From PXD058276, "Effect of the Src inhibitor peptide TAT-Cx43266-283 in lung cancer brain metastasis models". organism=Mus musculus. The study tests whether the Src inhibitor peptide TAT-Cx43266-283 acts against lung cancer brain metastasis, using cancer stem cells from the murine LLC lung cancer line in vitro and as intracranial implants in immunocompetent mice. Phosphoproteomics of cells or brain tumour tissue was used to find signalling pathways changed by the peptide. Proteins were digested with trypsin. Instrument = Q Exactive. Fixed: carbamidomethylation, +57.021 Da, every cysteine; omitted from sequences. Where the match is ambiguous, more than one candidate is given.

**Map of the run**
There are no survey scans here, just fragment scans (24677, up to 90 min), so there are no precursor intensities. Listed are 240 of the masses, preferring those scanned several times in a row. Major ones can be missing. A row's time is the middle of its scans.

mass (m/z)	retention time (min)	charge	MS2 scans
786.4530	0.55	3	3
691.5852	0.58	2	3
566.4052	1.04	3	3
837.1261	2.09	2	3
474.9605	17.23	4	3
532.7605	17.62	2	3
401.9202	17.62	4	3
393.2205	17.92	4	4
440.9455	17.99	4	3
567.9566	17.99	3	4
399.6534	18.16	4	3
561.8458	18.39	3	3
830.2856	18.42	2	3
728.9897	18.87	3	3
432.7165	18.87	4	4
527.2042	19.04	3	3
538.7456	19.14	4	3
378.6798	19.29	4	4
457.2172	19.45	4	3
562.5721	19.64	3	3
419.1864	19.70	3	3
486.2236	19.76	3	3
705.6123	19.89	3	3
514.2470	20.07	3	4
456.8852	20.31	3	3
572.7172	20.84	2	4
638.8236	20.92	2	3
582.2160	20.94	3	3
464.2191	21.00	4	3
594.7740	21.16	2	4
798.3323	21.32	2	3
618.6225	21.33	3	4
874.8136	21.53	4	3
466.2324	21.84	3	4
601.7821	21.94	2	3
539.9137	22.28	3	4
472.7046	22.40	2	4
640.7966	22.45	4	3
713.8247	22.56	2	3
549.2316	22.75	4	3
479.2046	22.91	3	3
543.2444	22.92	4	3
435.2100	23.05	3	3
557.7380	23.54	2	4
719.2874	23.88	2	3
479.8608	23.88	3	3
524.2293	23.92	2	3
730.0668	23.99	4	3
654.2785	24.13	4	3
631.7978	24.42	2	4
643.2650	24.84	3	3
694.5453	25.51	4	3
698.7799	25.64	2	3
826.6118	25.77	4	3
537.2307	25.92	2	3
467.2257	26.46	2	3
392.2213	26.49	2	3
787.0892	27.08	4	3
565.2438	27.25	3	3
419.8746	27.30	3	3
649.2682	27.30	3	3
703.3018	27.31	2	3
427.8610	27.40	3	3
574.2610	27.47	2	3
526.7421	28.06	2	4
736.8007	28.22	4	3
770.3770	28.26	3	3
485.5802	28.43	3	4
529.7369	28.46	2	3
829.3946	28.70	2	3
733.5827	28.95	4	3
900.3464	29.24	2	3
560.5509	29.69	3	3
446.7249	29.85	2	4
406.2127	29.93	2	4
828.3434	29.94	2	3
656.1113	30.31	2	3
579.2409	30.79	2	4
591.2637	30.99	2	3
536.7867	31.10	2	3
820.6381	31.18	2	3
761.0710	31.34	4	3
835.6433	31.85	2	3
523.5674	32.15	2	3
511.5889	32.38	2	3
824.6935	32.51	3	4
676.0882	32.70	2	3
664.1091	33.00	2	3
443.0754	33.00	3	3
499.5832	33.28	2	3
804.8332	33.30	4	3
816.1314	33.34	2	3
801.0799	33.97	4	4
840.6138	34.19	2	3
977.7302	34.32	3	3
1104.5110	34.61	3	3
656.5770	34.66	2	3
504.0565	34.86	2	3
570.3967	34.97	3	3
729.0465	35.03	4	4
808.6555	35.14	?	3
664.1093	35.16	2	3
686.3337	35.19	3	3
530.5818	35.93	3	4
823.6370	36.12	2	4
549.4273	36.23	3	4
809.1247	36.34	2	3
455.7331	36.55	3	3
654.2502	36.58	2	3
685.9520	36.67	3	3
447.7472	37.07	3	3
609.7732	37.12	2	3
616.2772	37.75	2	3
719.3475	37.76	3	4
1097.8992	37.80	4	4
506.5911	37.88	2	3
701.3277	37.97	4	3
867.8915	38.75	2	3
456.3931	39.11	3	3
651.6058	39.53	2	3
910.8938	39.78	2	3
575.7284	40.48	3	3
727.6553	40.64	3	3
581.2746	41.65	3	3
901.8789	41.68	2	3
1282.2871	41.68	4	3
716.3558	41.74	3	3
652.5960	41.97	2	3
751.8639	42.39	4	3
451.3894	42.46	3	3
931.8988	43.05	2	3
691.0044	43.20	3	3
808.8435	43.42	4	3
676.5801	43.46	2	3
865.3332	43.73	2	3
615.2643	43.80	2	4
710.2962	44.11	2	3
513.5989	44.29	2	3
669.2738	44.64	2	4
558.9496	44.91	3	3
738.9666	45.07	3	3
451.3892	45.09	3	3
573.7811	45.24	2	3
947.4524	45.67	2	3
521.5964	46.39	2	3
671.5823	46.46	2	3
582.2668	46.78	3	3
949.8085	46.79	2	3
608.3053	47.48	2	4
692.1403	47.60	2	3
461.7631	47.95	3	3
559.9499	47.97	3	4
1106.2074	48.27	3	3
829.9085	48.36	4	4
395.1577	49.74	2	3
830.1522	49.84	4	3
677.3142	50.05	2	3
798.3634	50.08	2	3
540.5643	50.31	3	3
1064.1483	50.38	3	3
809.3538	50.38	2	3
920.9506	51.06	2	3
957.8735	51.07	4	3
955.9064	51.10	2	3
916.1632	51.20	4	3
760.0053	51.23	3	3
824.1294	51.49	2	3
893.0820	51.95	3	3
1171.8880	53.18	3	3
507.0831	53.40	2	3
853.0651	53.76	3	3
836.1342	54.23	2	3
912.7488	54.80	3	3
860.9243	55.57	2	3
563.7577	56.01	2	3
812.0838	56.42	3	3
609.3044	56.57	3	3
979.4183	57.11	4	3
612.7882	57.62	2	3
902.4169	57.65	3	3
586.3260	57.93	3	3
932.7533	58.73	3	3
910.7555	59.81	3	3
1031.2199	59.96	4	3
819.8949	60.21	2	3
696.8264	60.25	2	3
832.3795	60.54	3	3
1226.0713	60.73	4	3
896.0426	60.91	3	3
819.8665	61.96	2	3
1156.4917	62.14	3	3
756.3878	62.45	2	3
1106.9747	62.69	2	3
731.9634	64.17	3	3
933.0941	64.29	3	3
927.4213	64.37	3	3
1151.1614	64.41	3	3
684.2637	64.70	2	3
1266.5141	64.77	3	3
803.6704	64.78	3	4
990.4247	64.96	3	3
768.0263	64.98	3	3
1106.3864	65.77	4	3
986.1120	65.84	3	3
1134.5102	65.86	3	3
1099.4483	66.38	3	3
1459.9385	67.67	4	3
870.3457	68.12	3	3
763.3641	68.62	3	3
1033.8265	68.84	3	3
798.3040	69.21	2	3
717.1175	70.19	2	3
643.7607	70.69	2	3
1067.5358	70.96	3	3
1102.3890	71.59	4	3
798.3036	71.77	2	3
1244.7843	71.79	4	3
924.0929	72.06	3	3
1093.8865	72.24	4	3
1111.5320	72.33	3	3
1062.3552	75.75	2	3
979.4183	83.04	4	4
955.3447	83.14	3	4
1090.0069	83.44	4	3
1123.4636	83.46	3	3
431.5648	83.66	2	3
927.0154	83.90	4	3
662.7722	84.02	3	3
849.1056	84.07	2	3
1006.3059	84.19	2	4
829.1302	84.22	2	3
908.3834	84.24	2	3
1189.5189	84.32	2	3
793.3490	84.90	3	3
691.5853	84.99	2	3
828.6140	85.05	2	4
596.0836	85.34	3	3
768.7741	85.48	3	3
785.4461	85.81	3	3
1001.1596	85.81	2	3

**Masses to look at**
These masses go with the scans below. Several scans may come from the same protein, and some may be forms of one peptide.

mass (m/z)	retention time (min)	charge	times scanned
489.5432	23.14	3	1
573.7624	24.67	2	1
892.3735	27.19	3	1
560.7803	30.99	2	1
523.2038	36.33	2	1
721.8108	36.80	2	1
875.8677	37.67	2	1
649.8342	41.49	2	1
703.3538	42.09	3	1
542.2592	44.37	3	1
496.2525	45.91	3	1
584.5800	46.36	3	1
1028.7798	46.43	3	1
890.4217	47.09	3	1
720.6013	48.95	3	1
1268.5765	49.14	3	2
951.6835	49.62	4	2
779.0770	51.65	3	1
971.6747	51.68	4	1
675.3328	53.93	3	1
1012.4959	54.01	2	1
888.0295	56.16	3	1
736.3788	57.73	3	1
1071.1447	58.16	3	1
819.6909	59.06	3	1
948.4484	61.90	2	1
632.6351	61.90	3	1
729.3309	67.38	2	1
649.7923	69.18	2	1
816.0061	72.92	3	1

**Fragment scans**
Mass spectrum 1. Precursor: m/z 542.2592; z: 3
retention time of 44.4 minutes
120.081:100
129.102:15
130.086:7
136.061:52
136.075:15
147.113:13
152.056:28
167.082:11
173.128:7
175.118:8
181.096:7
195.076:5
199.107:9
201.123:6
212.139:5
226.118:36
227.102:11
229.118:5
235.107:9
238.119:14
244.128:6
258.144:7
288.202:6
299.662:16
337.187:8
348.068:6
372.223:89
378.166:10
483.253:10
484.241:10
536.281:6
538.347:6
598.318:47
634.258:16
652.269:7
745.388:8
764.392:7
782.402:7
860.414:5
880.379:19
Annotated peaks:
147.11 y1+
372.22 y3+
598.32 y5+
299.66 y5++
745.39 y6+
860.41 y7+
652.27 b6+
880.38 b8+
129.10 y1-H2O+
130.09 y1-NH3+
258.14 y2-NH3+
483.25 y4-H2O+
484.24 y4-NH3+
212.14 b2-H2O+
634.26 b6-H2O+
782.40 b8-H3PO4+
173.13 internal-SL-CO
199.11 internal-PE-CO
201.12 internal-SL
226.12 internal-PQ
227.10 internal-PE
229.12 internal-LD
120.08 Imm-F
Best hit: KTS[+79.9663]PASLDFPEPQK
Confidence in the match: 70%
Alternatives: KT[+79.9663]SPASLDFPEPQK (prob. 15%)
The peaks do not settle the modification site.
Protein: Chromosome alignment-maintaining phosphoprotein 1 (Champ1, Q8K327)

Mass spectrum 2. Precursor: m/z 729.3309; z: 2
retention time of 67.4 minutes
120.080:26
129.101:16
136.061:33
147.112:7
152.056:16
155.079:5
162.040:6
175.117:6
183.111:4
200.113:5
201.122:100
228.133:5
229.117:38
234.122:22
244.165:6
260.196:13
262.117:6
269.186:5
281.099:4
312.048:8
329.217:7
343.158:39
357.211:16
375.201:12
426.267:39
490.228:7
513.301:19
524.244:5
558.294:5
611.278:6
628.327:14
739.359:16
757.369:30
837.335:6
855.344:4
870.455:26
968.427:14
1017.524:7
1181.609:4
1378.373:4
Annotated peaks:
147.11 y1+
260.20 y2+
524.24 y4+
611.28 y5+
855.34 y7+
968.43 y8+
229.12 b2+
343.16 b3+
490.23 b4+
129.10 y1-H2O+
329.22 y3-H3PO4+
426.27 y4-H3PO4+
513.30 y5-H3PO4+
628.33 y6-H3PO4+
757.37 y7-H3PO4+
837.34 y7-H2O+
870.46 y8-H3PO4+
1017.52 y9-H3PO4+
201.12 a2+
228.13 internal-LN
234.12 internal-NF-CO
262.12 internal-NF
375.20 internal-LNF
120.08 Imm-F
Best hit: DLNFLEDSPS[+79.9663]LK
Confidence in the match: 99%
Alternatives: nothing close
Protein: Serine/threonine-protein kinase SIK2 (Sik2, Q8CFH6)

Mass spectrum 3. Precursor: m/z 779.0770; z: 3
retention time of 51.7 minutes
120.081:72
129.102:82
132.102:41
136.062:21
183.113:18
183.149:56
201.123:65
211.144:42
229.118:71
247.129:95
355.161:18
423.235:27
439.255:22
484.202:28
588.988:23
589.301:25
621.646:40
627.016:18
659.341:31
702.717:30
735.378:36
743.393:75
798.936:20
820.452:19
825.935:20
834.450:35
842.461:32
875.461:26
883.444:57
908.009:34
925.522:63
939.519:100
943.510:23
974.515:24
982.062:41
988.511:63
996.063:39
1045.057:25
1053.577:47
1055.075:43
Annotated peaks:
132.10 y1+
247.13 y2+
908.01 y17++
883.44 b17++
988.51 b19++
1045.06 b20++
229.12 y2-H2O+
1055.08 y21-H3PO4++
423.24 b5-H3PO4+
798.94 b16-H3PO4++
834.45 b17-H3PO4++
939.52 b19-H3PO4++
996.06 b20-H3PO4++
1053.58 b21-H3PO4++
183.15 internal-PL-CO
211.14 internal-PL
439.26 internal-PLLD
Best hit: KGPAS[+79.9663]PTRPAAPRPTEAPLLDL
Confidence in the match: 90%
Alternatives: nothing close
Protein: Isoform 6 of Dynamin-1 (Dnm1, P39053-6)

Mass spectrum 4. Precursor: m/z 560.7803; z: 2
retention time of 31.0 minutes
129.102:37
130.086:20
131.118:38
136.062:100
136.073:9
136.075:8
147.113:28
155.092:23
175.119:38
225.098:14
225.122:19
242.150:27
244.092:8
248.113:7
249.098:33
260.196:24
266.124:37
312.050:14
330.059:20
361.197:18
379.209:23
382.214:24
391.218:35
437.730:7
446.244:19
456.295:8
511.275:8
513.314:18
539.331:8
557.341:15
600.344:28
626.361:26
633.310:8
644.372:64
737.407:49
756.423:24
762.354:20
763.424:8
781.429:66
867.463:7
Annotated peaks:
175.12 y1+
242.15 b2+
379.21 b3+
456.30 y4-H3PO4+
557.34 y5-H3PO4+
644.37 y6-H3PO4+
781.43 y7-H3PO4+
391.22 y7-H3PO4++
225.12 b2-NH3+
361.20 b3-H2O+
Best hit: LQHSTS[+79.9663]VLR
Confidence in the match: 85%
Alternatives: LQHST[+79.9663]SVLR (prob. 10%)
The peaks do not settle the modification site.
Protein: IQ motif and SEC7 domain-containing protein 1 (Iqsec1, Q8R0S2)

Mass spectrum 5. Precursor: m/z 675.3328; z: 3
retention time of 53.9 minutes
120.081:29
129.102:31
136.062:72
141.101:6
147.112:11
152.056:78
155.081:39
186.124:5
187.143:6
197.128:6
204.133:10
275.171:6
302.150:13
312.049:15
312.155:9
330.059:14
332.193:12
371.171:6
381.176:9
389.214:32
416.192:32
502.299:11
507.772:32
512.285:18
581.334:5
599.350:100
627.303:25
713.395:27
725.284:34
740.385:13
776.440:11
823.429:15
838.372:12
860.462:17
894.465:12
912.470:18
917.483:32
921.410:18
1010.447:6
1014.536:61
Annotated peaks:
147.11 y1+
204.13 y2+
275.17 y3+
332.19 y4+
389.21 y5+
502.30 y6+
599.35 y7+
713.40 y8+
860.46 y9+
917.48 y10+
1014.54 y11+
507.77 y11++
725.28 b6+
838.37 b7+
1010.45 b9+
129.10 y1-H2O+
186.12 y2-H2O+
512.29 b5-H3PO4+
627.30 b6-H3PO4+
921.41 b8-H2O+
912.47 b9-H3PO4+
155.08 internal-PG
302.15 internal-PGF
416.19 internal-PGFN
120.08 Imm-F
Best hit: KS[+79.9663]QSVDITAPGFNPLGGAGK
Confidence in the match: 55%
Alternatives: KSQS[+79.9663]VDITAPGFNPLGGAGK (prob. 45%)
The peaks do not settle the modification site.
Protein: Oxidation resistance protein 1 (Oxr1, Q4KMM3)

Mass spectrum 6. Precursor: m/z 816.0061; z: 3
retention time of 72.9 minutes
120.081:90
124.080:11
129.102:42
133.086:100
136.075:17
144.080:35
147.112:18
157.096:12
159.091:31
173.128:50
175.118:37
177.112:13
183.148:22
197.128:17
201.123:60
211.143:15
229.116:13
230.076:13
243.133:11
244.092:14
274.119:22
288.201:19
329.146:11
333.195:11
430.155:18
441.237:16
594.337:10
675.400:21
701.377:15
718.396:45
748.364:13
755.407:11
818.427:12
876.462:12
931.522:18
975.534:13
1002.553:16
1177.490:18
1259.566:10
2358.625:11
Annotated peaks: none
Best hit: no reliable match

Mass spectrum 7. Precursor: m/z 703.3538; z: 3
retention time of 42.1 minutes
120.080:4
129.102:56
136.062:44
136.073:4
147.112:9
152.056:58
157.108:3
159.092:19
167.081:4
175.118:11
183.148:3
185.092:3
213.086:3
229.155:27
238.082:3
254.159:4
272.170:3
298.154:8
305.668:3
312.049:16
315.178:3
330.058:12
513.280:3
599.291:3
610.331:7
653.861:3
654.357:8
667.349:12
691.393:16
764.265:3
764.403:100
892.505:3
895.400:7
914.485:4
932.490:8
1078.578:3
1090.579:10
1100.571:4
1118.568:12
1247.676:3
Annotated peaks:
175.12 y1+
272.17 y2+
513.28 y5+
610.33 y6+
305.67 y6++
667.35 y7+
764.40 y8+
892.51 y9+
1078.58 y10+
254.16 b2+
157.11 y1-H2O+
691.39 b7-H3PO4+
932.49 b10-H3PO4+
1118.57 b11-H3PO4+
167.08 internal-SP-H2O
185.09 internal-SP
315.18 internal-WK
159.09 Imm-W
Best hit: RPTPAVS[+79.9663]PGSWKPGPPGSPR
Confidence in the match: 70%
Alternatives: RPT[+79.9663]PAVSPGSWKPGPPGSPR (prob. 15%); RPTPAVSPGS[+79.9663]WKPGPPGSPR (prob. 10%)
The peaks do not settle the modification site.
Protein: Chromosome alignment-maintaining phosphoprotein 1 (Champ1, Q8K327)

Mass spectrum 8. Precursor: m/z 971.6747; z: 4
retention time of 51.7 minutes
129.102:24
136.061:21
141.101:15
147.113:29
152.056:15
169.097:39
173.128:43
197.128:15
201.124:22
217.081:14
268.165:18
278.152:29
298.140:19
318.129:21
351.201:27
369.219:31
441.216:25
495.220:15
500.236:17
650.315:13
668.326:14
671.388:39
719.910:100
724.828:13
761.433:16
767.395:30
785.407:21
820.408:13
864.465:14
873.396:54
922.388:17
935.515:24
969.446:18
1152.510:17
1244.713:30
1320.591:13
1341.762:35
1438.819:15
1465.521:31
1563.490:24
Annotated peaks:
147.11 y1+
864.47 y7+
935.52 y8+
1244.71 y11+
1341.76 y12+
671.39 y12++
1438.82 y13+
719.91 y13++
201.12 b2+
785.41 b8+
129.10 y1-H2O+
761.43 y14-H3PO4++
500.24 b5-H2O+
668.33 b7-H2O+
767.40 b8-H2O+
173.13 a2+
141.10 internal-PA-CO
169.10 internal-PA
197.13 internal-VP
217.08 internal-SE
268.17 internal-PAV
318.13 internal-SET
Best hit: TVSETPAVPPVS[+79.9663]EDEDDDDDAT[+79.9663]PPPVIAPRPEHTK
Confidence in the match: 50%
Alternatives: TVSET[+79.9663]PAVPPVSEDEDDDDDAT[+79.9663]PPPVIAPRPEHTK (prob. 20%); TVS[+79.9663]ETPAVPPVSEDEDDDDDAT[+79.9663]PPPVIAPRPEHTK (prob. 10%)
The peaks do not settle the modification site.
Protein: non-specific serine/threonine protein kinase (Pak1, G5E884)

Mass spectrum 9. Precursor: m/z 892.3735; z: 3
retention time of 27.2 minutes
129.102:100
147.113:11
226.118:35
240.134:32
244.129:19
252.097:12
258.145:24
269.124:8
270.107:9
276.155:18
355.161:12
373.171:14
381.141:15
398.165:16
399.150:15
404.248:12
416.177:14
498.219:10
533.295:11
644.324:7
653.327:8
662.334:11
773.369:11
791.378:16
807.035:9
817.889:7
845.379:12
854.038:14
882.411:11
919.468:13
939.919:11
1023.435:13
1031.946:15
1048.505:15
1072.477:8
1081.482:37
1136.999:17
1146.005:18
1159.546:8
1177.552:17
Annotated peaks: none
Best hit: unknown

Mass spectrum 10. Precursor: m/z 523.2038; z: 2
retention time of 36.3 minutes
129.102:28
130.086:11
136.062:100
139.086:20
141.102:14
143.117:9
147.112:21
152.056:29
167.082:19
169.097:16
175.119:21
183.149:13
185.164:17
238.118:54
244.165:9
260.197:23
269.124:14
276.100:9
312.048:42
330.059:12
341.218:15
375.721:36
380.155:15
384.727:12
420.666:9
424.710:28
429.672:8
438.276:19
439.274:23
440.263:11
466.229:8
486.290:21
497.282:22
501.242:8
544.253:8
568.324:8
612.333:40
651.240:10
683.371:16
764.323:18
Annotated peaks:
147.11 y1+
260.20 y2+
486.29 y4+
129.10 y1-H2O+
130.09 y1-NH3+
612.33 y6-H3PO4+
683.37 y7-H3PO4+
764.32 y7-NH3+
167.08 b2-H3PO4+
238.12 b3-H3PO4+
Best hit: S[+79.9663]PAGS[+79.9663]PELK
Confidence in the match: 99%
Alternatives: nothing close
Protein: Chromosome alignment-maintaining phosphoprotein 1 (Champ1, Q8K327)

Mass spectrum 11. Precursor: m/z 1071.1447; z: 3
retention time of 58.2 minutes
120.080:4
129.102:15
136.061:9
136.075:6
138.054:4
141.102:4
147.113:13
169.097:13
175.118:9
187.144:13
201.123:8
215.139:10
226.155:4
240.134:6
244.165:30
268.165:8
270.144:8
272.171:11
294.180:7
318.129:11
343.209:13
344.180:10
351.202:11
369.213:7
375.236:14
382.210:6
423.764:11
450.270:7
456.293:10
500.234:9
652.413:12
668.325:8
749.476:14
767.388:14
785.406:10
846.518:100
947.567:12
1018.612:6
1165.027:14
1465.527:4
Annotated peaks:
175.12 y1+
272.17 y2+
343.21 y3+
456.29 y4+
652.41 y6+
749.48 y7+
375.24 y7++
846.52 y8+
423.76 y8++
947.57 y9+
1018.61 y10+
201.12 b2+
785.41 b8+
1165.03 y22-H3PO4++
270.14 b3-H2O+
500.23 b5-H2O+
668.33 b7-H2O+
767.39 b8-H2O+
141.10 internal-PA-CO
169.10 internal-PA
268.17 internal-PAV
294.18 internal-VPP
318.13 internal-SET
369.21 internal-TPAV
Best hit: TVSETPAVPPVS[+79.9663]EDEDDDDDATPPPVIAPR
Confidence in the match: 85%
Alternatives: nothing close
Protein: non-specific serine/threonine protein kinase (Pak1, G5E884)

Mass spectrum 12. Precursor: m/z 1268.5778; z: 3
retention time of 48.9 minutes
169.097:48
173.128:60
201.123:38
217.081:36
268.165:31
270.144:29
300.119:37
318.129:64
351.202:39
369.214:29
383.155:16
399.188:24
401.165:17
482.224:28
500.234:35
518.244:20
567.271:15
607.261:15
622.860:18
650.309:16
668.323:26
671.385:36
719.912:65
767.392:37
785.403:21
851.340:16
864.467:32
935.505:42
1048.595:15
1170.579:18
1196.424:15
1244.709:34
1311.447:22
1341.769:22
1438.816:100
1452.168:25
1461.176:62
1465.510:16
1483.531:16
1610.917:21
Relative to scan 11, this peptide measures about 592.30 Da heavier. Shared peaks include scan 11's b2+ and b8+. Shifted by that mass: that scan's y2+ to 864.47 (y7+ here), y3+ to 935.51 (y8+ here), y4+ to 1048.60 (y9+ here), y6+ to 1244.71 (y11+ here), y7+ to 1341.77 (y12+ here).
Annotated peaks:
864.47 y7+
935.51 y8+
1048.60 y9+
1244.71 y11+
622.86 y11++
1341.77 y12+
671.39 y12++
1438.82 y13+
719.91 y13++
201.12 b2+
518.24 b5+
785.40 b8+
1461.18 y27-H3PO4++
270.14 b3-H2O+
399.19 b4-H2O+
500.23 b5-H2O+
668.32 b7-H2O+
767.39 b8-H2O+
173.13 a2+
169.10 internal-PA
217.08 internal-SE
268.17 internal-PAV
300.12 internal-SET-H2O
318.13 internal-SET
369.21 internal-TPAV
Best hit: TVSETPAVPPVS[+79.9663]EDEDDDDDATPPPVIAPRPEHTK
Confidence in the match: 75%
Alternatives: TVSETPAVPPVSEDEDDDDDAT[+79.9663]PPPVIAPRPEHTK (prob. 10%)
The peaks do not settle the modification site.
Protein: non-specific serine/threonine protein kinase (Pak1, G5E884)

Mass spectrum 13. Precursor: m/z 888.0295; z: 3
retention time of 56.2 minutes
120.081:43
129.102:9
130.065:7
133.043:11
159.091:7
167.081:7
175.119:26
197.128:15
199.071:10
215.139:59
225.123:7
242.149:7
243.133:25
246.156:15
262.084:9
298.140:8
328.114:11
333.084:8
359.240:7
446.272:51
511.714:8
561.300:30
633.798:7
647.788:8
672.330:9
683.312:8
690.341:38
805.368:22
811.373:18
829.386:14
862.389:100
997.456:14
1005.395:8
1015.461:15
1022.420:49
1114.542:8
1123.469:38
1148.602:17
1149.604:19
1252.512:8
Annotated peaks:
175.12 y1+
246.16 y2+
359.24 y3+
446.27 y4+
561.30 y5+
690.34 y6+
805.37 y7+
862.39 y8+
1022.42 y9+
511.71 y9++
1123.47 y10+
1252.51 y11+
243.13 b2+
829.39 b7+
1015.46 b8+
672.33 y6-H2O+
1005.40 y9-NH3+
225.12 b2-H2O+
683.31 b6-H2O+
811.37 b7-H2O+
997.46 b8-H2O+
215.14 a2+
262.08 internal-TC
333.08 internal-CGD
120.08 Imm-F
133.04 Imm-C(cam)
159.09 Imm-W
Best hit: ELFSSHQWVS[+79.9663]EETCGDEDSLAR
Confidence in the match: 99%
Alternatives: nothing close
Protein: Tyrosine-protein phosphatase non-receptor type 1 (Ptpn1, P35821)

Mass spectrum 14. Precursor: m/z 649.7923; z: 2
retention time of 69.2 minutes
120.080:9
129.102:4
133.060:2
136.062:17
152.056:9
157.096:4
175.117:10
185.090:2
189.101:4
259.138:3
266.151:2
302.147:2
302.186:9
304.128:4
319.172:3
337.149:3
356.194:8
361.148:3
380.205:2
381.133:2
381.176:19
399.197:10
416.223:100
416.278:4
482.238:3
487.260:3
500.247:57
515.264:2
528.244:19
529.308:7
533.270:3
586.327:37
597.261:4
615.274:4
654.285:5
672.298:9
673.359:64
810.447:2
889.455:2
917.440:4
Annotated peaks:
175.12 y1+
319.17 y3+
416.22 y4+
529.31 y5+
586.33 y6+
673.36 y7+
302.15 y3-NH3+
399.20 y4-NH3+
889.46 y9-H3PO4+
381.18 b4-H3PO4+
528.24 b5-H3PO4+
615.27 b6-H3PO4+
672.30 b7-H3PO4+
157.10 internal-PS-CO
185.09 internal-PS
120.08 Imm-F
Best hit: [-17.0265]-QSIS[+79.9663]FSGLPSGR
Confidence in the match: 90%
Alternatives: [-17.0265]-QS[+79.9663]ISFSGLPSGR (prob. 5%)
The peaks do not settle the modification site.
Protein: mRNA decay activator protein ZFP36 (Zfp36, P22893)

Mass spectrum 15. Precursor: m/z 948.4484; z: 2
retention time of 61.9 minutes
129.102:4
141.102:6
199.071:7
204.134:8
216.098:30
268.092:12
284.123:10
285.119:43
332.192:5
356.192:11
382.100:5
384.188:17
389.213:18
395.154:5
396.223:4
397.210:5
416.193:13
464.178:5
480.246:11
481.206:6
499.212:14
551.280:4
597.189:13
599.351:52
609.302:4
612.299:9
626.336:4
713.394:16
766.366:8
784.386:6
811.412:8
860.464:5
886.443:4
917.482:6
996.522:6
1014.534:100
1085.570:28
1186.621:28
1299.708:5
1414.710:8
Annotated peaks:
204.13 y2+
332.19 y4+
389.21 y5+
599.35 y7+
713.39 y8+
860.46 y9+
917.48 y10+
1014.53 y11+
1085.57 y12+
1186.62 y13+
1299.71 y14+
216.10 b2+
597.19 b5+
129.10 y1-H2O+
199.07 b2-NH3+
285.12 b3-H3PO4+
384.19 b4-H3PO4+
499.21 b5-H3PO4+
612.30 b6-H3PO4+
784.39 b8-H3PO4+
382.10 internal-S[+79.9663]VD
396.22 internal-PLGGA
416.19 internal-PGFN
Best hit: SQS[+79.9663]VDITAPGFNPLGGAGK
Confidence in the match: 99%
Alternatives: nothing close
Protein: Oxidation resistance protein 1 (Oxr1, Q4KMM3)

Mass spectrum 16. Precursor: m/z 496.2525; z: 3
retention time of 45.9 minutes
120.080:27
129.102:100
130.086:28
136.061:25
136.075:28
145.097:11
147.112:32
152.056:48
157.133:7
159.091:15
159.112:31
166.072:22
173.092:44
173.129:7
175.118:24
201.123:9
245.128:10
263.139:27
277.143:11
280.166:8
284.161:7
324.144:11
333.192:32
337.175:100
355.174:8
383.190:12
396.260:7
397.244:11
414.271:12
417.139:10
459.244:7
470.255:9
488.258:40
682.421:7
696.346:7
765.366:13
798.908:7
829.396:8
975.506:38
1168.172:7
Annotated peaks:
147.11 y1+
333.19 y2+
470.26 y3+
696.35 y5+
414.27 b4+
129.10 y1-H2O+
130.09 y1-NH3+
765.37 y6-H3PO4+
383.19 y6-H3PO4++
975.51 y8-H3PO4+
488.26 y8-H3PO4++
284.16 b3-NH3+
396.26 b4-H2O+
397.24 b4-NH3+
159.09 Imm-W
Best hit: KTALPLS[+79.9663]PEHWK
Confidence in the match: 99%
Alternatives: nothing close
Protein: Chromosome alignment-maintaining phosphoprotein 1 (Champ1, Q8K327)

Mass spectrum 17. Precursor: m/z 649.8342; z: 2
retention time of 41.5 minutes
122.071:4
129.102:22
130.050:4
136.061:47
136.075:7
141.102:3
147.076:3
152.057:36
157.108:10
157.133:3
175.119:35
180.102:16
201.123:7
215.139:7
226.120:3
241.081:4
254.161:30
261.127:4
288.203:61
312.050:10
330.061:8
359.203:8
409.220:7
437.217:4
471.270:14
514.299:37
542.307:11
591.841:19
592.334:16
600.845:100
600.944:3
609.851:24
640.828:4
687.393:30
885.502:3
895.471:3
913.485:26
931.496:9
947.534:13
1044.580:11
Annotated peaks:
175.12 y1+
288.20 y2+
514.30 y4+
254.16 b2+
157.11 y1-H2O+
437.22 y7-H2O++
947.53 y9-H3PO4+
1044.58 y10-H3PO4+
687.39 b7-H3PO4+
913.49 b9-H3PO4+
600.85 precursor-H3PO4++
640.83 precursor-H2O++
Best hit: RPGPPLS[+79.9663]PEIR
Confidence in the match: 99%
Alternatives: nothing close
Protein: Chromosome alignment-maintaining phosphoprotein 1 (Champ1, Q8K327)

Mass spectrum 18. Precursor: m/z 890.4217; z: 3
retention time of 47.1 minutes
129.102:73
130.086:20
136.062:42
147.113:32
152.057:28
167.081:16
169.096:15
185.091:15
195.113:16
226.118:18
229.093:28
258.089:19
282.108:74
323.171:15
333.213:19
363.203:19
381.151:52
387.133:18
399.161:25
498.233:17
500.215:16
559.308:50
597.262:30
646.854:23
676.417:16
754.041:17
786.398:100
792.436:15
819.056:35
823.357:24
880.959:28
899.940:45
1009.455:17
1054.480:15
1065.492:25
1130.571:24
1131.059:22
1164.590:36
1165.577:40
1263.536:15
Annotated peaks:
147.11 y1+
333.21 y3+
559.31 y5+
823.36 y7+
819.06 y21+++
129.10 y1-H2O+
130.09 y1-NH3+
1164.59 y11-H3PO4+
646.85 y12-H3PO4++
880.96 y16-H3PO4++
1130.57 y20-H3PO4++
387.13 internal-PCE
500.22 internal-PCEL
Best hit: VDPPCELPELEKPERGPS[+79.9663]PESVK
Confidence in the match: 90%
Alternatives: nothing close
Protein: Chromosome alignment-maintaining phosphoprotein 1 (Champ1, Q8K327)

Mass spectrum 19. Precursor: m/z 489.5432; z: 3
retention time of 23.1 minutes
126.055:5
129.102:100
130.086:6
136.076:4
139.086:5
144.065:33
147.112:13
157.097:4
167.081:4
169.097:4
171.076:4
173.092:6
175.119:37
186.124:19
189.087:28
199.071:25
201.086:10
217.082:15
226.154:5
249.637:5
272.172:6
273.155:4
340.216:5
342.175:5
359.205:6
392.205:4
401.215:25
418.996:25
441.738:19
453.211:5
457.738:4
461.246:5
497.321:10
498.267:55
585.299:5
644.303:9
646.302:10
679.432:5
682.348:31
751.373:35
Annotated peaks:
175.12 y1+
401.22 y3+
498.27 y4+
249.64 y4++
585.30 y5+
682.35 y6+
217.08 b2+
751.37 y7-H3PO4+
199.07 b2-H2O+
189.09 a2+
186.12 internal-GK
273.16 internal-SGK
Best hit: DTESGKS[+79.9663]PSPPER
Confidence in the match: 95%
Alternatives: nothing close
Protein: Chromosome alignment-maintaining phosphoprotein 1 (Champ1, Q8K327)

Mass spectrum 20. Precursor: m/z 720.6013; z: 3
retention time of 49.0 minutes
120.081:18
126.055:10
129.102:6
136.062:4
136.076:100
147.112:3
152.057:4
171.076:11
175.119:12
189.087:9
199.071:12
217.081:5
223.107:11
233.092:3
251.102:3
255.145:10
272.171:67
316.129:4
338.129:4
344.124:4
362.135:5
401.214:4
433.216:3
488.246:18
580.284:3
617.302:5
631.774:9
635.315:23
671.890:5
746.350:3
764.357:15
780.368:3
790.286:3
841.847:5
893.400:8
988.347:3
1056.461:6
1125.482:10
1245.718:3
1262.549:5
Annotated peaks:
175.12 y1+
272.17 y2+
401.21 y3+
488.25 y4+
635.32 y5+
764.36 y6+
893.40 y7+
1056.46 y8+
217.08 b2+
255.15 y2-NH3+
617.30 y5-H2O+
746.35 y6-H2O+
1125.48 y9-H3PO4+
1262.55 y10-H3PO4+
631.77 y10-H3PO4++
841.85 y14-H3PO4++
199.07 b2-H2O+
362.14 b3-H2O+
189.09 a2+
223.11 internal-SY-CO
233.09 internal-SY-H2O
251.10 internal-SY
120.08 Imm-F
136.08 Imm-Y
Best hit: ESYSDSMHS[+79.9663]YEEFSEPR
Confidence in the match: 99%
Alternatives: nothing close
Protein: Protein unc-13 homolog A (Unc13a, Q4KUS2)

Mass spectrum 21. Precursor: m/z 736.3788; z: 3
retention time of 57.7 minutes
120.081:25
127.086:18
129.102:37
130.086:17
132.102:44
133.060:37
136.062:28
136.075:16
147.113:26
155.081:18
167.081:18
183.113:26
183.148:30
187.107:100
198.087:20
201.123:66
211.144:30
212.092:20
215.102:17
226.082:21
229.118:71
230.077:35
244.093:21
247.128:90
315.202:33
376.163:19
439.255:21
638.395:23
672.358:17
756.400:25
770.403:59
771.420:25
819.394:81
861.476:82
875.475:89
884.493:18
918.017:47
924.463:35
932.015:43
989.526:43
Against scan 3, the neutral mass is about 128.09 Da lighter. Shared peaks include scan 3's y1+ and y2+. Moved by the same mass, divided by the ion's charge: scan 3's b17++ to 819.39 (b16++ here), b19++ to 924.46 (b18++ here).
Annotated peaks:
132.10 y1+
247.13 y2+
155.08 b2+
819.39 b16++
924.46 b18++
229.12 y2-H2O+
770.40 b16-H3PO4++
875.48 b18-H3PO4++
932.02 b19-H3PO4++
989.53 b20-H3PO4++
127.09 a2+
439.26 internal-PLLD
Best hit: GPAS[+79.9663]PTRPAAPRPTEAPLLDL
Confidence in the match: 85%
Alternatives: nothing close
Protein: Isoform 6 of Dynamin-1 (Dnm1, P39053-6)

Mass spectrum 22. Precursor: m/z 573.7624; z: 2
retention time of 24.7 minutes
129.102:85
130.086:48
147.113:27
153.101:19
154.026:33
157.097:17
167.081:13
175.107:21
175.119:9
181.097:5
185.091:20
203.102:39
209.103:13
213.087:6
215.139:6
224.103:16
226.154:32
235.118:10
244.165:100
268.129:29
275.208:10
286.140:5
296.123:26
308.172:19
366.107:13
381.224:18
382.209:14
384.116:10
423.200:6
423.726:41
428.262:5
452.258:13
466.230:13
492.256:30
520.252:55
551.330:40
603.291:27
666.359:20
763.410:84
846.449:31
Annotated peaks:
147.11 y1+
244.17 y2+
381.22 y3+
452.26 y4+
551.33 y5+
666.36 y6+
763.41 y7+
382.21 y7++
203.10 b2+
384.12 b3+
129.10 y1-H2O+
130.09 y1-NH3+
226.15 y2-H2O+
846.45 y8-H3PO4+
423.73 y8-H3PO4++
185.09 b2-H2O+
286.14 b3-H3PO4+
366.11 b3-H2O+
175.11 a2+
209.10 internal-AH
213.09 internal-PD
235.12 internal-HP
308.17 internal-VAH
423.20 internal-DVAH
520.25 internal-PDVAH
Best hit: TTT[+79.9663]PDVAHPK
Confidence in the match: 99%
Alternatives: nothing close
Protein: Oxidation resistance protein 1 (Oxr1, Q4KMM3)

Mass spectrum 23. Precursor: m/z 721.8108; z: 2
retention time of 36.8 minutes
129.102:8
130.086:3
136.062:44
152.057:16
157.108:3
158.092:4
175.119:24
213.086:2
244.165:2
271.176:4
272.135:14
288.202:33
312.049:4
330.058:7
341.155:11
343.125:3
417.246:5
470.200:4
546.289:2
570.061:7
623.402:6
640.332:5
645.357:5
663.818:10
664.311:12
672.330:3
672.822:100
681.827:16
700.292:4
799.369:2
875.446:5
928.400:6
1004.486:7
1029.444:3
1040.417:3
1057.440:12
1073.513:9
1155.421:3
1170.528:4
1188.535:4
Annotated peaks:
175.12 y1+
288.20 y2+
417.25 y3+
546.29 y4+
645.36 y5+
875.45 y7+
1004.49 y8+
272.14 b2+
1155.42 b9+
157.11 y1-H2O+
158.09 y1-NH3+
271.18 y2-NH3+
1073.51 y9-H3PO4+
1188.54 y10-H3PO4+
341.16 b3-H3PO4+
470.20 b4-H3PO4+
700.29 b6-H3PO4+
928.40 b8-H3PO4+
1057.44 b9-H3PO4+
1170.53 b10-H3PO4+
672.82 precursor-H3PO4++
Best hit: RDS[+79.9663]ETEVEELR
Confidence in the match: 99%
Alternatives: nothing close
Protein: Oxidation resistance protein 1 (Oxr1, Q4KMM3)

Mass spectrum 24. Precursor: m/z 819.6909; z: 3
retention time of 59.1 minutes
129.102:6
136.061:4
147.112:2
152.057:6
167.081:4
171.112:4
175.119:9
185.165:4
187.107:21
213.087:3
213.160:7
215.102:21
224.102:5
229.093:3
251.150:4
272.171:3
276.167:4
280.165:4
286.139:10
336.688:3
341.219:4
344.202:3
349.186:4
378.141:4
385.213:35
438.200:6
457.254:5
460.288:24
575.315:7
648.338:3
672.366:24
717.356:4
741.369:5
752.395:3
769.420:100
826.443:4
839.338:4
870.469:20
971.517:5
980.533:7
Annotated peaks:
175.12 y1+
276.17 y2+
460.29 y4+
575.32 y5+
672.37 y6+
336.69 y6++
769.42 y7+
385.21 y7++
870.47 y8+
971.52 y9+
215.10 b2+
286.14 b3+
752.40 y7-NH3+
187.11 a2+
171.11 internal-VA
213.09 internal-PD
229.09 internal-NN
378.14 internal-S[+79.9663]PI
Best hit: DVATS[+79.9663]PIS[+79.9663]PTENNTTPPDALTR
Confidence in the match: 65%
Alternatives: DVAT[+79.9663]SPIS[+79.9663]PTENNTTPPDALTR (prob. 10%); DVATS[+79.9663]PISPT[+79.9663]ENNTTPPDALTR (prob. 5%)
The peaks do not settle the modification site.
Protein: non-specific serine/threonine protein kinase (Pak1, G5E884), if the peptide is right

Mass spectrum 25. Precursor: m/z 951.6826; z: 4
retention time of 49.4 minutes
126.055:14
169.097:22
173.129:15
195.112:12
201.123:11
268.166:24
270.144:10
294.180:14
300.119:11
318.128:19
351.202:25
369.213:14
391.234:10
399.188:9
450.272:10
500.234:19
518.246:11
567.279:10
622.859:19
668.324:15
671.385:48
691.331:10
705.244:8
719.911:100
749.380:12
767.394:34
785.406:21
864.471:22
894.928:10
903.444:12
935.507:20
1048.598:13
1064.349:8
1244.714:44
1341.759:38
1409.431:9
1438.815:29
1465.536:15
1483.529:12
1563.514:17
Annotated peaks:
864.47 y7+
935.51 y8+
1048.60 y9+
1244.71 y11+
622.86 y11++
1341.76 y12+
671.39 y12++
1438.82 y13+
719.91 y13++
201.12 b2+
518.25 b5+
785.41 b8+
270.14 b3-H2O+
399.19 b4-H2O+
500.23 b5-H2O+
668.32 b7-H2O+
767.39 b8-H2O+
173.13 a2+
169.10 internal-PA
195.11 internal-PP
268.17 internal-PAV
294.18 internal-VPP
300.12 internal-SET-H2O
318.13 internal-SET
369.21 internal-TPAV
391.23 internal-PPPV
Best hit: TVSETPAVPPVS[+79.9663]EDEDDDDDATPPPVIAPRPEHTK
Confidence in the match: 45%
Alternatives: TVSETPAVPPVSEDEDDDDDAT[+79.9663]PPPVIAPRPEHTK (prob. 45%)
The peaks do not settle the modification site.
Protein: non-specific serine/threonine protein kinase (Pak1, G5E884)

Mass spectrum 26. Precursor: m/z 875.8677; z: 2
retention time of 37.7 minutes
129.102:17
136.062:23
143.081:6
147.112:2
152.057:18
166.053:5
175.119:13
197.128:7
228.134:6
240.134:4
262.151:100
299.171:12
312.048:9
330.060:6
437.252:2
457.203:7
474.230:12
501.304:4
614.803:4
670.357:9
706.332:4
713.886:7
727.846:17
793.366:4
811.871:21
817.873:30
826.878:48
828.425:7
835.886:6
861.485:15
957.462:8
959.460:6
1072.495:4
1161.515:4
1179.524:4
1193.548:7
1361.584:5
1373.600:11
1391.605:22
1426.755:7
Annotated peaks:
175.12 y1+
262.15 y2+
474.23 y4+
670.36 y6+
828.43 y8+
957.46 y9+
1072.50 y10+
614.80 y11++
727.85 y13++
457.20 y4-NH3+
1179.52 b11-H3PO4+
1391.61 b13-H3PO4+
826.88 precursor-H3PO4++
197.13 internal-PV
Best hit: [+42.0106]-SS[+79.9663]PERDEGTPVPDSR
Confidence in the match: 80%
Alternatives: [+42.0106]-S[+79.9663]SPERDEGTPVPDSR (prob. 15%)
The peaks do not settle the modification site.
Protein: Testis-specific Y-encoded-like protein 1 (Tspyl1, O88852)

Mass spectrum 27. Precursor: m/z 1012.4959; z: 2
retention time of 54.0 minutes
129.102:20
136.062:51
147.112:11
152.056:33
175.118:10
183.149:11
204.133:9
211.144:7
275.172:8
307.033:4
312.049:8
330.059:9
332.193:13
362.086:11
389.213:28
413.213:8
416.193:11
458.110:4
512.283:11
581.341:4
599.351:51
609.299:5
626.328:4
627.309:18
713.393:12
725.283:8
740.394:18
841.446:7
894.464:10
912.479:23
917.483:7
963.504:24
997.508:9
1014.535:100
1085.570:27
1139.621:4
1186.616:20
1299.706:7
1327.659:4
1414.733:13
Compared with scan 15, this peptide measures about 128.10 Da heavier. The peaks in common include that scan's y5+, y7+, y8+, y10+, y11+, y12+, y13+ and y14+. Shifted by that mass: scan 15's b5+ to 725.28 (b6+ here).
Annotated peaks:
147.11 y1+
204.13 y2+
275.17 y3+
332.19 y4+
389.21 y5+
599.35 y7+
713.39 y8+
917.48 y10+
1014.54 y11+
1085.57 y12+
1186.62 y13+
1299.71 y14+
1414.73 y15+
725.28 b6+
129.10 y1-H2O+
997.51 y11-NH3+
413.21 b4-H3PO4+
512.28 b5-H3PO4+
627.31 b6-H3PO4+
740.39 b7-H3PO4+
841.45 b8-H3PO4+
912.48 b9-H3PO4+
1327.66 b13-H3PO4+
963.50 precursor-H3PO4++
183.15 internal-PL-CO
211.14 internal-PL
416.19 internal-PGFN
626.33 internal-PGFNPL
Best hit: KS[+79.9663]QSVDITAPGFNPLGGAGK
Confidence in the match: 55%
Alternatives: KSQS[+79.9663]VDITAPGFNPLGGAGK (prob. 45%)
The peaks do not settle the modification site.
Protein: Oxidation resistance protein 1 (Oxr1, Q4KMM3)

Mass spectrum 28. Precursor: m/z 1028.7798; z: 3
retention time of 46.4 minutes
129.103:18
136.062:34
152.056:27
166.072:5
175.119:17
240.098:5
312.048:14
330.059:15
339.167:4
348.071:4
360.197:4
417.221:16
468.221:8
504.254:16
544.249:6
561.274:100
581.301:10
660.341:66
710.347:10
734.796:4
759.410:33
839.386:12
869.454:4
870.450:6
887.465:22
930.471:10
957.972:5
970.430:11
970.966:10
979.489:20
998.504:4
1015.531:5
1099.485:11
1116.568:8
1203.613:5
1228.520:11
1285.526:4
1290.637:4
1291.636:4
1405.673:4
Annotated peaks:
175.12 y1+
360.20 y3+
417.22 y4+
504.25 y5+
561.27 y6+
660.34 y7+
759.41 y8+
887.47 y9+
1015.53 y10+
1116.57 y11+
1203.61 y12+
1290.64 y13+
1405.67 y14+
468.22 b5+
581.30 b6+
710.35 b7+
839.39 b8+
970.43 b9+
1099.49 b10+
1228.52 b11+
1285.53 b12+
544.25 y6-NH3+
869.45 y9-H2O+
870.45 y9-NH3+
998.50 y10-NH3+
734.80 b14-H3PO4++
1291.64 y13+ M+1
Best hit: ATSAHLEEMEEGNS[+79.9663]LDSSTQQVVGSGGQR
Confidence in the match: 99%
Alternatives: nothing close
Protein: GA-binding protein subunit beta-2 (Gabpb2, P81069)

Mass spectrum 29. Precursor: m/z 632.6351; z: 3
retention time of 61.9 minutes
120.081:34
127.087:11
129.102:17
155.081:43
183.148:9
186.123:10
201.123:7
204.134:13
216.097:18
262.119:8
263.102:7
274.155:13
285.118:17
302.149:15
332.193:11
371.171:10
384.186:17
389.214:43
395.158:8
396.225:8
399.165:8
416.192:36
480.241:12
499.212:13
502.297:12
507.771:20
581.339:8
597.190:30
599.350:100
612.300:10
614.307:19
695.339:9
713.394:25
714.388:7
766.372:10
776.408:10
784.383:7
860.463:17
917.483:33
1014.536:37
The same neutral mass as scan 15, in a different charge state and at about the same time. Recurring here: scan 15's y2+, y4+, y5+, y7+, y8+, y9+, y10+ and y11+.
Annotated peaks:
204.13 y2+
332.19 y4+
389.21 y5+
502.30 y6+
599.35 y7+
713.39 y8+
860.46 y9+
917.48 y10+
1014.54 y11+
507.77 y11++
216.10 b2+
597.19 b5+
129.10 y1-H2O+
186.12 y2-H2O+
285.12 b3-H3PO4+
384.19 b4-H3PO4+
499.21 b5-H3PO4+
612.30 b6-H3PO4+
784.38 b8-H3PO4+
127.09 internal-PG-CO
155.08 internal-PG
262.12 internal-FN
302.15 internal-PGF
396.23 internal-PLGGA
416.19 internal-PGFN
120.08 Imm-F
Best hit: SQS[+79.9663]VDITAPGFNPLGGAGK
Confidence in the match: 95%
Alternatives: nothing close
Protein: Oxidation resistance protein 1 (Oxr1, Q4KMM3)

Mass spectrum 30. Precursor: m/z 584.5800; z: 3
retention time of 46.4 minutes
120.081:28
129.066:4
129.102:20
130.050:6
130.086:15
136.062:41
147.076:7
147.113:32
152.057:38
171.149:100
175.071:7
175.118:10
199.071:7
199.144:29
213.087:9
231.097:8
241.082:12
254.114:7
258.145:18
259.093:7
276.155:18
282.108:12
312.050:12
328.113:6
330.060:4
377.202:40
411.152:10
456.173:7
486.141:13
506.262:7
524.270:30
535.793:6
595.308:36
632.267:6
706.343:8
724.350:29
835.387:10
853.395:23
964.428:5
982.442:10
Annotated peaks:
147.11 y1+
276.16 y2+
377.20 y3+
524.27 y4+
595.31 y5+
724.35 y6+
853.40 y7+
982.44 y8+
199.14 b2+
129.10 y1-H2O+
130.09 y1-NH3+
258.15 y2-H2O+
506.26 y4-H2O+
706.34 y6-H2O+
835.39 y7-H2O+
964.43 y8-H2O+
171.15 a2+
213.09 internal-TE-H2O
231.10 internal-TE
241.08 internal-EE-H2O
259.09 internal-EE
120.08 Imm-F
Best hit: VVSS[+79.9663]TSEEEEAFTEK
Confidence in the match: 35%
Alternatives: VVS[+79.9663]STSEEEEAFTEK (prob. 30%); VVSSTS[+79.9663]EEEEAFTEK (prob. 20%); VVSST[+79.9663]SEEEEAFTEK (prob. 15%)
The peaks do not settle the modification site.
Protein: Oxidation resistance protein 1 (Oxr1, Q4KMM3)

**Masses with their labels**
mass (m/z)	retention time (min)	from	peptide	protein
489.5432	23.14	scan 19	DTESGKS[+79.9663]PSPPER	Champ1
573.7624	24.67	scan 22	TTT[+79.9663]PDVAHPK	Oxr1
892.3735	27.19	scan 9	unknown	-
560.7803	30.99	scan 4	LQHSTS[+79.9663]VLR (site uncertain)	Iqsec1
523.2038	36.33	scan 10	S[+79.9663]PAGS[+79.9663]PELK	Champ1
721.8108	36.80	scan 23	RDS[+79.9663]ETEVEELR	Oxr1
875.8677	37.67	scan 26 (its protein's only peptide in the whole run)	[+42.0106]-SS[+79.9663]PERDEGTPVPDSR (site uncertain)	Tspyl1 (rests on one peptide)
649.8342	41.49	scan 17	RPGPPLS[+79.9663]PEIR	Champ1
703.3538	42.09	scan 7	RPTPAVS[+79.9663]PGSWKPGPPGSPR (site uncertain)	Champ1
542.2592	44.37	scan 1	KTS[+79.9663]PASLDFPEPQK (site uncertain)	Champ1
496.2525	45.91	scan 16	KTALPLS[+79.9663]PEHWK	Champ1
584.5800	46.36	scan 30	VVSS[+79.9663]TSEEEEAFTEK (site uncertain)	Oxr1
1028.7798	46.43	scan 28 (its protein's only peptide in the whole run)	ATSAHLEEMEEGNS[+79.9663]LDSSTQQVVGSGGQR	Gabpb2 (rests on one peptide)
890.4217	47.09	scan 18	VDPPCELPELEKPERGPS[+79.9663]PESVK	Champ1
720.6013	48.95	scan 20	ESYSDSMHS[+79.9663]YEEFSEPR	Unc13a
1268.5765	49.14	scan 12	TVSETPAVPPVS[+79.9663]EDEDDDDDATPPPVIAPRPEHTK (site uncertain)	Pak1
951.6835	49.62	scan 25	TVSETPAVPPVS[+79.9663]EDEDDDDDATPPPVIAPRPEHTK (site uncertain)	Pak1
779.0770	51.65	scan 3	KGPAS[+79.9663]PTRPAAPRPTEAPLLDL	Dnm1
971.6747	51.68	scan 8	TVSETPAVPPVS[+79.9663]EDEDDDDDAT[+79.9663]PPPVIAPRPEHTK (site uncertain)	Pak1
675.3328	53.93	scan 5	KS[+79.9663]QSVDITAPGFNPLGGAGK (site uncertain)	Oxr1
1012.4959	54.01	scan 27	KS[+79.9663]QSVDITAPGFNPLGGAGK (site uncertain)	Oxr1
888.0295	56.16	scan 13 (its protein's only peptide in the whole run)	ELFSSHQWVS[+79.9663]EETCGDEDSLAR	Ptpn1 (rests on one peptide)
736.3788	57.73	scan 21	GPAS[+79.9663]PTRPAAPRPTEAPLLDL	Dnm1
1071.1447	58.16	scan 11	TVSETPAVPPVS[+79.9663]EDEDDDDDATPPPVIAPR	Pak1
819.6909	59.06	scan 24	DVATS[+79.9663]PIS[+79.9663]PTENNTTPPDALTR (uncertain)	Pak1, if the peptide is right
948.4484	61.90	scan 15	SQS[+79.9663]VDITAPGFNPLGGAGK	Oxr1
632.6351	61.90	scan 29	SQS[+79.9663]VDITAPGFNPLGGAGK	Oxr1
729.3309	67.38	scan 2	DLNFLEDSPS[+79.9663]LK	Sik2
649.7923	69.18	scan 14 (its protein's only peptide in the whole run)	[-17.0265]-QSIS[+79.9663]FSGLPSGR (site uncertain)	Zfp36 (rests on one peptide)
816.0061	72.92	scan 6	unknown	-

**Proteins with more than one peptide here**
- Scans 1, 7, 10, 16, 17, 18 and 19: 7 peptides of Chromosome alignment-maintaining phosphoprotein 1 (Champ1, Q8K327). These scans cover residues 102-114, 187-209, 292-311, 388-399, 410-429 and 446-459 of its 802 residues.
- Scans 3 and 21: 2 peptides of Isoform 6 of Dynamin-1 (Dnm1, P39053-6). These scans cover residues 843-864 of its 864 residues.
- Scans 5, 15, 22, 23, 27, 29 and 30: 5 peptides of Oxidation resistance protein 1 (Oxr1, Q4KMM3). These scans cover residues 12-31, 174-183, 199-213 and 486-496 of its 866 residues.
- Scans 8, 11, 12 and 25: 2 peptides of non-specific serine/threonine protein kinase (Pak1, G5E884). These scans cover residues 163-197 of its 544 residues. Scan 24 may belong here too.